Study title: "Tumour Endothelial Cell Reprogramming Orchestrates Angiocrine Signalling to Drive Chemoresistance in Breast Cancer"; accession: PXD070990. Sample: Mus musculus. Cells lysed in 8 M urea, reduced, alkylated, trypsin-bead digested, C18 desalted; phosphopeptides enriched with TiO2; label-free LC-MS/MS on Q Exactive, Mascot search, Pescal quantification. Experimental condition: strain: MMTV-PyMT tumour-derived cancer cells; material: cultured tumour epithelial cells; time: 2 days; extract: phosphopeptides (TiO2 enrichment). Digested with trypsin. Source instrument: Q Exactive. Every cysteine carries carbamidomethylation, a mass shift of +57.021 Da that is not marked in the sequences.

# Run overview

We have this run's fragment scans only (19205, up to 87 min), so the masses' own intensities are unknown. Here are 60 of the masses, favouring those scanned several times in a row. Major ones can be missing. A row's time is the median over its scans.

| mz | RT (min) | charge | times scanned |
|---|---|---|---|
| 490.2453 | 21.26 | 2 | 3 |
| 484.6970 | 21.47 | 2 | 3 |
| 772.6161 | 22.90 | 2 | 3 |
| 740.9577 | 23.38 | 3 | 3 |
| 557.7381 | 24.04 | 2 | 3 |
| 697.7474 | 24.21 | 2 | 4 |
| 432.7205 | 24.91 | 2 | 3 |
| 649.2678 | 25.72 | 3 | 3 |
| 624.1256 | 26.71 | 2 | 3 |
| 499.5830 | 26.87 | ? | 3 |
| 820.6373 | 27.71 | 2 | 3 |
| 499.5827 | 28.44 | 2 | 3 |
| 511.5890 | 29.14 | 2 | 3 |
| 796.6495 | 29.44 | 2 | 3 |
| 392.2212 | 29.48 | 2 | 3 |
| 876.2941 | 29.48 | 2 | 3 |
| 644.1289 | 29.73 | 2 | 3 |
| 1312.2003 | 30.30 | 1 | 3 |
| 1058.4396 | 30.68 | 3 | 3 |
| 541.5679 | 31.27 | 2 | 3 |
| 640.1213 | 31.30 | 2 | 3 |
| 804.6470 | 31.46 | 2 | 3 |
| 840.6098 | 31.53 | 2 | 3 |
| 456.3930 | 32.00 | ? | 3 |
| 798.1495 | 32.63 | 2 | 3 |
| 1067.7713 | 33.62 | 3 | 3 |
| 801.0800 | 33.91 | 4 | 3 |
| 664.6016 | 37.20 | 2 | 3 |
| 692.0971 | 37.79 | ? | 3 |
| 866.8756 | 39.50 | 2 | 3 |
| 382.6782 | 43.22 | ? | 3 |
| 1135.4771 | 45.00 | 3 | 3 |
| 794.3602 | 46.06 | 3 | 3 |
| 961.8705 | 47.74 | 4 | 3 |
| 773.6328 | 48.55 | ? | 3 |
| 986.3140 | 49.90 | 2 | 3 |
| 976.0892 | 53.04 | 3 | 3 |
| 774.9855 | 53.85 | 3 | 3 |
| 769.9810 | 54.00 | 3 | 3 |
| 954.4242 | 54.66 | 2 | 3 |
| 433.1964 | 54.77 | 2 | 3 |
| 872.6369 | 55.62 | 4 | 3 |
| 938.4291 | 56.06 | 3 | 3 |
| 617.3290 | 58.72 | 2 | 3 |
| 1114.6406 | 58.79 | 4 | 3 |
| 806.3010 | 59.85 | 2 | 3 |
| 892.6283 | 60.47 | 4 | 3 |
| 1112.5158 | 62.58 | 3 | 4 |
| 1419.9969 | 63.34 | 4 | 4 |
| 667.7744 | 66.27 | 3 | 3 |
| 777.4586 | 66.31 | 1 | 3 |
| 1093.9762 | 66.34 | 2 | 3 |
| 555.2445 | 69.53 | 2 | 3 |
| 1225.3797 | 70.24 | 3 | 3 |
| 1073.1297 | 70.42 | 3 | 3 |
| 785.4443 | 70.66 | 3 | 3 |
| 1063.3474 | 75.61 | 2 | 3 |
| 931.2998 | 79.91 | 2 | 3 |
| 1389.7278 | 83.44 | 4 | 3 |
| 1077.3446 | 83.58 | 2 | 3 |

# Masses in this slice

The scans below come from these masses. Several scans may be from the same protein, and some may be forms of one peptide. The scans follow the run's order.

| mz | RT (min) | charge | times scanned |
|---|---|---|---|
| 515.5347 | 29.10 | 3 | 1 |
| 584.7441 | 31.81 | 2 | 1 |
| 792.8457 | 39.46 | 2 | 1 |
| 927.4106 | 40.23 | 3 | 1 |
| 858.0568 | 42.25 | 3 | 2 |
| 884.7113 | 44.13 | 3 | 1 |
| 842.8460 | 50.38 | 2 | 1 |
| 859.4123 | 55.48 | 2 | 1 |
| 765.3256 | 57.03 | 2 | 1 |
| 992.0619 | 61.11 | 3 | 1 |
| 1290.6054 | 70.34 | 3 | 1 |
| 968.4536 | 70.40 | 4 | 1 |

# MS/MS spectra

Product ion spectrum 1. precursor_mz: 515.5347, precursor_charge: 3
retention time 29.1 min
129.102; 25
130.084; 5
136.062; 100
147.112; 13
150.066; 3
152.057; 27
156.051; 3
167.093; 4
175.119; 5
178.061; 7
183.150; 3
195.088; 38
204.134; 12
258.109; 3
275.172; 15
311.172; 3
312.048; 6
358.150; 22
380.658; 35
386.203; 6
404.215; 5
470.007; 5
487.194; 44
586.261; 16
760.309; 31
Explained peaks: 147.11 is y1, 204.13 is y2, 275.17 is y3, 404.22 is y4, 195.09 is b2, 358.15 is b3, 487.19 is b4, 586.26 is b5, 129.10 is y1-18, 386.20 is y4-18, 760.31 is y8-98, 380.66 is y8-98^2+, 167.09 is a2, 258.11 is int(EAG)
Candidate: GHYEVTGS(ph)DDEAGK (prob. 98%)

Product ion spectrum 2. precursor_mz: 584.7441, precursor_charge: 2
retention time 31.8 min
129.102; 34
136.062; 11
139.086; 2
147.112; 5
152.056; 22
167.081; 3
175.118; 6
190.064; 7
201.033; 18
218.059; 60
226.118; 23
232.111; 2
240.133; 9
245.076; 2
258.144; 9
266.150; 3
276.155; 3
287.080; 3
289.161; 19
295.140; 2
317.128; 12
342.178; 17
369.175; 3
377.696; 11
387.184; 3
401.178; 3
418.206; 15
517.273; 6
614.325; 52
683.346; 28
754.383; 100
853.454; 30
Explained peaks: 175.12 is y1, 289.16 is y3, 418.21 is y4, 517.27 is y5, 614.33 is y6, 218.06 is b2, 317.13 is b3, 401.18 is y4-17, 683.35 is y7-98, 342.18 is y7-98^2+, 754.38 is y8-98, 377.70 is y8-98^2+, 853.45 is y9-98, 190.06 is a2
Candidate: GCVAS(ph)PVEGGR (prob. 99%)

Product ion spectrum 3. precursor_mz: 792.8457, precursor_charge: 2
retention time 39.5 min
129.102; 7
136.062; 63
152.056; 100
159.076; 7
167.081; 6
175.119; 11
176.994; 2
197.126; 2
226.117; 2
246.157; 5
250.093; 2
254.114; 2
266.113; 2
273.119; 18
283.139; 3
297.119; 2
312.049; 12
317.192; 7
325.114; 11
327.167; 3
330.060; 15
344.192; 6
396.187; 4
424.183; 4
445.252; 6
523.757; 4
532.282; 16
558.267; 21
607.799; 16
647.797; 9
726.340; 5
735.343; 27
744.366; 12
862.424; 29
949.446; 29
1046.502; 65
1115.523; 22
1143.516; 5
Explained peaks: 175.12 is y1, 246.16 is y2, 317.19 is y3, 445.25 is y4, 532.28 is y5, 862.42 is y8, 949.45 is y9, 1046.50 is y10, 523.76 is y10^2+, 159.08 is b2, 273.12 is b3, 1115.52 is y11-98, 558.27 is y11-98^2+, 607.80 is y12-98^2+
Candidate: TGNVS(ph)PSGCLSQAAR (prob. 99%)

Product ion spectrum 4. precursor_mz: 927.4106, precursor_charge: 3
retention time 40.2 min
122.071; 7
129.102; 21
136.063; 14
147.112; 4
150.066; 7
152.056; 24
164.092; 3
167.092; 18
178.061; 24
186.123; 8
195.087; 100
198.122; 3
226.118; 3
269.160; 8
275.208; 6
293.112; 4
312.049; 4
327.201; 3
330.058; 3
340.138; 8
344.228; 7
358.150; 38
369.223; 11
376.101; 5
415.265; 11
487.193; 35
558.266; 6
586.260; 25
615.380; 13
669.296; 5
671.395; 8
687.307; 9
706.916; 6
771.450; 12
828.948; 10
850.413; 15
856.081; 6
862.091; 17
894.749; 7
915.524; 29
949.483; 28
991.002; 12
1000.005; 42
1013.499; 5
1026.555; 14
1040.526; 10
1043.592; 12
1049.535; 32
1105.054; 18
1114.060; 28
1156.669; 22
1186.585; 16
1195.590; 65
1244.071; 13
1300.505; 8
Relative to scan 1, the neutral mass is about 1235.63 Da heavier. Shared peaks include that scan's b2, b3, b4, b5 and y1.
Explained peaks: 147.11 is y1, 275.21 is y2, 1013.50 is y10, 195.09 is b2, 358.15 is b3, 487.19 is b4, 586.26 is b5, 687.31 is b6, 129.10 is y1-18, 344.23 is y3-98, 415.27 is y4-98, 615.38 is y6-98, 915.52 is y10-98, 1156.67 is y12-98, 671.40 is y14-98^2+, 706.92 is y15-98^2+, 828.95 is y17-98^2+, 340.14 is b3-18, 669.30 is b6-18, 1300.51 is b13-98, 167.09 is a2, 558.27 is a5, 894.75 is prec-98^3+, 186.12 is int(GK), 293.11 is int(YE)
Candidate: GHYEVTGS(ph)DDEAGKLQGSGVSLAS(ph)KK (prob. 85%); else GHYEVTGS(ph)DDEAGKLQGSGVS(ph)LASKK (prob. 5%)
The site of the modification is ambiguous.

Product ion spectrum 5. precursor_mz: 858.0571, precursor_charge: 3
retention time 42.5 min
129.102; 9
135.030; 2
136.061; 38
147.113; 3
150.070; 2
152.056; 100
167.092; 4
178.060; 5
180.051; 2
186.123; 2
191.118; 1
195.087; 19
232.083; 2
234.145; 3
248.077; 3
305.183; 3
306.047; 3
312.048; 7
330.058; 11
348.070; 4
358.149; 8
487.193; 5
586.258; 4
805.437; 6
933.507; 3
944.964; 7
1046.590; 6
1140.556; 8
Against scan 4, the neutral mass is about 208.06 Da lighter. Recurring here: scan 4's b2, b3, b4, b5 and y1. Moved by the same mass: scan 4's y10 to 805.44 (y9 here).
Explained peaks: 147.11 is y1, 234.15 is y2, 305.18 is y3, 805.44 is y9, 933.51 is y10, 1046.59 is y11, 195.09 is b2, 358.15 is b3, 487.19 is b4, 586.26 is b5, 129.10 is y1-18, 944.96 is y20-98^2+, 1140.56 is y23-98^2+, 167.09 is a2
Candidate: GHYEVTGS(ph)DDEAGKLQGSGVSLASK (prob. 55%); else GHYEVT(ph)GSDDEAGKLQGSGVSLASK (prob. 35%)
The site of the modification is ambiguous.

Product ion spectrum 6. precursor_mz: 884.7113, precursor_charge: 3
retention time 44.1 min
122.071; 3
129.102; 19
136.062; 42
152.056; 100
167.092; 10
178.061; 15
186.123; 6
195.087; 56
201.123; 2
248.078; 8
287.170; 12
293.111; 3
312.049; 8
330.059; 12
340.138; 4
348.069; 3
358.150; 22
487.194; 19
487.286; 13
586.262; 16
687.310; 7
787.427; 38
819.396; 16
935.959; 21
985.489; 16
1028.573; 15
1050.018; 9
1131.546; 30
Relative to scan 4, the neutral mass is about 128.10 Da lighter. Recurring here: scan 4's b2, b3, b4, b5 and b6.
Explained peaks: 195.09 is b2, 358.15 is b3, 487.19 is b4, 586.26 is b5, 687.31 is b6, 129.10 is y1-18, 287.17 is y3-98, 487.29 is y5-98, 787.43 is y9-98, 1028.57 is y11-98, 340.14 is b3-18, 167.09 is a2, 186.12 is int(GK), 201.12 is int(VT), 293.11 is int(YE)
Candidate: GHYEVTGS(ph)DDEAGKLQGSGVSLAS(ph)K (prob. 65%); else GHYEVTGS(ph)DDEAGKLQGSGVS(ph)LASK (prob. 15%)
The site of the modification is ambiguous.

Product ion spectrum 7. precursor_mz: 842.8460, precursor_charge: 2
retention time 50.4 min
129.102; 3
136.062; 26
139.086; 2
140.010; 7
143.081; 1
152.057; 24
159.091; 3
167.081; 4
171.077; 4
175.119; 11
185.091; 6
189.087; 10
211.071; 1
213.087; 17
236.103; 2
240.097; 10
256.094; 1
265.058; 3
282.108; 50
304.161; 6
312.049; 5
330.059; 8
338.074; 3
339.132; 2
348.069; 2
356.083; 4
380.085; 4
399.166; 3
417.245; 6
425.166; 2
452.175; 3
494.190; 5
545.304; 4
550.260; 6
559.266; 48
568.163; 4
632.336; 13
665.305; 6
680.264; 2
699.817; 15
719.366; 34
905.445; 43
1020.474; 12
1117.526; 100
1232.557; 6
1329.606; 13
Explained peaks: 175.12 is y1, 304.16 is y2, 417.25 is y3, 545.30 is y4, 632.34 is y5, 719.37 is y6, 905.45 is y7, 1020.47 is y8, 1117.53 is y9, 559.27 is y9^2+, 1232.56 is y10, 1329.61 is y11, 665.31 is y11^2+, 189.09 is b2, 356.08 is b3, 568.16 is b5, 550.26 is y9-18^2+, 699.82 is y12-98^2+, 171.08 is b2-18, 338.07 is b3-18, 185.09 is int(PD-28), 213.09 is int(PD), 265.06 is int(S(ph)P), 380.09 is int(S(ph)PD), 399.17 is int(PDW), 425.17 is int(PDPD), 159.09 is immonium W
Candidate: STS(ph)PDPDWSSQLER (prob. 99%)

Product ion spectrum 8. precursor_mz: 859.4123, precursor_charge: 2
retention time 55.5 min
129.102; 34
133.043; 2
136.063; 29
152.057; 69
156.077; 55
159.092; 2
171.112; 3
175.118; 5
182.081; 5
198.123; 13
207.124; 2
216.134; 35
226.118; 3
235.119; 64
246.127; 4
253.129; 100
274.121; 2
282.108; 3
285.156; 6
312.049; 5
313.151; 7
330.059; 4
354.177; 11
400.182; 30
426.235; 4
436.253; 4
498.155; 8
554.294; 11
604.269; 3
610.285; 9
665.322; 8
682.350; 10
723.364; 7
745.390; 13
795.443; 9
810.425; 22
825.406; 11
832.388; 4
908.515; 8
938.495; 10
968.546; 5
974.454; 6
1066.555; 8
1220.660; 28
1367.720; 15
Explained peaks: 156.08 is y1, 253.13 is y2, 354.18 is y3, 554.29 is y5, 682.35 is y6, 795.44 is y7, 908.52 is y8, 1220.66 is y11, 216.13 is b2, 498.16 is b4, 235.12 is y2-18, 665.32 is y6-17, 198.12 is b2-18, 285.16 is b3-98, 400.18 is b4-98, 825.41 is b8-98, 938.50 is b9-98, 1066.56 is b10-98, 1367.72 is b13-98, 810.43 is prec-98^2+, 313.15 is int(PSQ), 426.24 is int(PSQL)
Candidate: SKS(ph)DPSQLIQSLTPH (prob. 65%); else S(ph)KSDPSQLIQSLTPH (prob. 30%)
The site of the modification is ambiguous.

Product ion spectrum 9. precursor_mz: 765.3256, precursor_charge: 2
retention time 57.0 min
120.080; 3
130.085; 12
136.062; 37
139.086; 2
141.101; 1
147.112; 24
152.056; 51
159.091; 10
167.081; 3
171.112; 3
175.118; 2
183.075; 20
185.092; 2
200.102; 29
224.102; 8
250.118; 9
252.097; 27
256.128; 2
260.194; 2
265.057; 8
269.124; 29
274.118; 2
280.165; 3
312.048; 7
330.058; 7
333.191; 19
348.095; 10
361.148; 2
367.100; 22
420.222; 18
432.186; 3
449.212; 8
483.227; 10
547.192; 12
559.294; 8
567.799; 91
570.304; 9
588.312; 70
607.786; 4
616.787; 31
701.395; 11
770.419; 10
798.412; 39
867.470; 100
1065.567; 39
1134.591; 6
Explained peaks: 147.11 is y1, 333.19 is y2, 420.22 is y3, 588.31 is y5, 701.40 is y6, 483.23 is y8^2+, 200.10 is b2, 367.10 is b3, 130.09 is y1-17, 570.30 is y5-18, 770.42 is y7-98, 867.47 is y8-98, 1065.57 is y10-98, 616.79 is y11-98^2+, 183.08 is b2-17, 269.12 is b3-98, 547.19 is b5-18, 256.13 is int(PAS), 265.06 is int(S(ph)P), 274.12 is int(SW), 159.09 is immonium W
Candidate: AQS(ph)PTPS(ph)LPASWK (prob. 98%)

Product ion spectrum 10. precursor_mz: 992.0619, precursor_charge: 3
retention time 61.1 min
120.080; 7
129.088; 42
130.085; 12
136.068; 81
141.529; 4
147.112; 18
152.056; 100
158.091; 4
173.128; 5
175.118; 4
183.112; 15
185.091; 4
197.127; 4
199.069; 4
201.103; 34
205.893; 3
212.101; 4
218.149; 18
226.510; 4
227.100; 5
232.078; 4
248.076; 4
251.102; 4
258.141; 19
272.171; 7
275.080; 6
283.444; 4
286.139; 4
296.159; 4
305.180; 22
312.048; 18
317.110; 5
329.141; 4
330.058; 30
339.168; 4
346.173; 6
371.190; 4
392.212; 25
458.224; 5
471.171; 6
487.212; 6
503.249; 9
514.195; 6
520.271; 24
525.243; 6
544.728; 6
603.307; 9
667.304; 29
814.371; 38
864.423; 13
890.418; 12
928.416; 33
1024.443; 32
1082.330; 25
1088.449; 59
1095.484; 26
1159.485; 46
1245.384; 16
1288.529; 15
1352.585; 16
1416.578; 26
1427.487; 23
Explained peaks: 147.11 is y1, 218.15 is y2, 305.18 is y3, 392.21 is y4, 520.27 is y5, 667.30 is y6, 814.37 is y7, 928.42 is y8, 1088.45 is y9, 544.73 is y9^2+, 1159.49 is y10, 1288.53 is y11, 1416.58 is y13, 1082.33 is b11, 1245.38 is b12, 130.09 is y1-17, 503.25 is y5-17, 603.31 is y6-64, 1024.44 is y9-64, 1095.48 is y10-64, 1352.59 is y13-64, 514.20 is b7-98, 1427.49 is b14-18, 227.10 is int(PE), 275.08 is int(CN), 371.19 is int(LGAE), 471.17 is int(PEED), 120.08 is immonium F
Candidate: GTGGDS(ph)GPEEDYLSLGAEACNFM(ox)QSSAK (prob. 75%); else GT(ph)GGDSGPEEDYLSLGAEACNFM(ox)QSSAK (prob. 15%)
The site of the modification is ambiguous.

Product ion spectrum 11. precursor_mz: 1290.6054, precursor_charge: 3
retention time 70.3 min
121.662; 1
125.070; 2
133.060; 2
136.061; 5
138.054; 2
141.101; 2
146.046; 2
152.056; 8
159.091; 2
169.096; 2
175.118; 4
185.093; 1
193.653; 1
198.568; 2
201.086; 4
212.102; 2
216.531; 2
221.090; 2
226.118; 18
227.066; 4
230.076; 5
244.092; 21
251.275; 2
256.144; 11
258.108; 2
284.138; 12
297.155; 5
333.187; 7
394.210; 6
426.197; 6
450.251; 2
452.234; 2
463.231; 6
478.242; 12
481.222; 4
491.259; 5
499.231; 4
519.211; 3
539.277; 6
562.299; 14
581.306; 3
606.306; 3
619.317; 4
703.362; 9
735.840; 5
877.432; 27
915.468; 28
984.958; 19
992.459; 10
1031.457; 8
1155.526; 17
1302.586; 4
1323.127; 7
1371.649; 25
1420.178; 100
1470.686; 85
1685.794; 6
Explained peaks: 175.12 is y1, 333.19 is y3, 703.36 is y6, 877.43 is y8, 992.46 is y9, 1155.53 is y10, 1302.59 is y11, 1470.69 is y13, 735.84 is y13^2+, 1685.79 is y15, 984.96 is y17^2+, 1323.13 is y23^2+, 1371.65 is y24^2+, 1420.18 is y25^2+, 1031.46 is b11, 226.12 is b3-18, 141.10 is int(PA-28), 169.10 is int(PA), 256.14 is int(PW-28), 258.11 is int(EQ), 284.14 is int(PW), 297.16 is int(PAQ), 394.21 is int(PAQP), 478.24 is int(PPPW), 491.26 is int(PAQPP), 499.23 is int(PWSQ), 606.31 is int(PPWPQ), 159.09 is immonium W
Candidate: GVSS(ph)PVAGPAQPPPWPQPAPWSQPAFYDSSEQIASR (prob. 45%); else GVS(ph)SPVAGPAQPPPWPQPAPWSQPAFYDSSEQIASR (prob. 40%)
The site of the modification is ambiguous.

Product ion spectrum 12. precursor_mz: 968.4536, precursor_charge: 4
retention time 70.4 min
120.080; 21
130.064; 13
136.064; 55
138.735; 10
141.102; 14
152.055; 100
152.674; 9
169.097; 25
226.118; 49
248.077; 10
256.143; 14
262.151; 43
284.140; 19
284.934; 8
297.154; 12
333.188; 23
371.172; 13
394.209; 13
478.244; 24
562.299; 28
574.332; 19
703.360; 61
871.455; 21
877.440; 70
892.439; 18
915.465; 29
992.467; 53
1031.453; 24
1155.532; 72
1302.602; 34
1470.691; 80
Explained peaks: 262.15 is y2, 333.19 is y3, 574.33 is y5, 877.44 is y8, 992.47 is y9, 1155.53 is y10, 1302.60 is y11, 1470.69 is y13, 1031.45 is b11, 226.12 is b3-18, 141.10 is int(PA-28), 169.10 is int(PA), 256.14 is int(PW-28), 284.14 is int(PW), 371.17 is int(PWS), 394.21 is int(PAQP), 478.24 is int(PPPW), 703.36 is int(PPPWPQ), 120.08 is immonium F
Candidate: GVSS(ph)PVAGPAQPPPWPQPAPWSQPAFYDSSEQIASR isolated at M+1 (prob. 50%); else GVS(ph)SPVAGPAQPPPWPQPAPWSQPAFYDSSEQIASR isolated at M+1 (prob. 40%)
The site of the modification is ambiguous.

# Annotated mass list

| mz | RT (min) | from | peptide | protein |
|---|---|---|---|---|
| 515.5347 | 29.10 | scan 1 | GHYEVTGS(ph)DDEAGK | Ahnak |
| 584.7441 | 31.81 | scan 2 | GCVAS(ph)PVEGGR | Synpo2 |
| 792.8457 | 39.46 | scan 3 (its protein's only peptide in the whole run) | TGNVS(ph)PSGCLSQAAR | Tnfaip3 (rests on one peptide) |
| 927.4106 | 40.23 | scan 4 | GHYEVTGS(ph)DDEAGKLQGSGVSLAS(ph)KK (site uncertain) | Ahnak |
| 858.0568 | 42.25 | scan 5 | GHYEVTGS(ph)DDEAGKLQGSGVSLASK (site uncertain) | Ahnak |
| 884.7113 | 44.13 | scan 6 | GHYEVTGS(ph)DDEAGKLQGSGVSLAS(ph)K (site uncertain) | Ahnak |
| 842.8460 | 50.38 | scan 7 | STS(ph)PDPDWSSQLER | Synpo2 |
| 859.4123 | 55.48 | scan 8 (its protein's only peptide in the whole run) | SKS(ph)DPSQLIQSLTPH (site uncertain) | Tnfaip3 (rests on one peptide) |
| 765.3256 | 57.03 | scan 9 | AQS(ph)PTPS(ph)LPASWK | Synpo2 |
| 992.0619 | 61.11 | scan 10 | GTGGDS(ph)GPEEDYLSLGAEACNFM(ox)QSSAK (site uncertain) | Synpo2 |
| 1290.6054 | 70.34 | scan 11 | GVSS(ph)PVAGPAQPPPWPQPAPWSQPAFYDSSEQIASR (site uncertain) | Synpo2 |
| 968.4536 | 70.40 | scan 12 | GVSS(ph)PVAGPAQPPPWPQPAPWSQPAFYDSSEQIASR isolated at M+1 (site uncertain) | Synpo2 |

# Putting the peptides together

- Scans 1, 4, 5 and 6: 3 peptides of AHNAK nucleoprotein (Ahnak, E9Q616). These scans cover residues 5600-5625 of its 5656 residues.
- Scans 2, 7, 9, 10, 11 and 12: 5 peptides of Synaptopodin-2 (Synpo2, Q91YE8). These scans cover residues 218-231, 296-306, 627-662, 714-741 and 893-905 of its 1087 residues.
- Scans 3 and 8: 2 peptides of Tumor necrosis factor alpha-induced protein 3 (Tnfaip3, Q60769). These scans cover residues 548-562 and 567-581 of its 775 residues.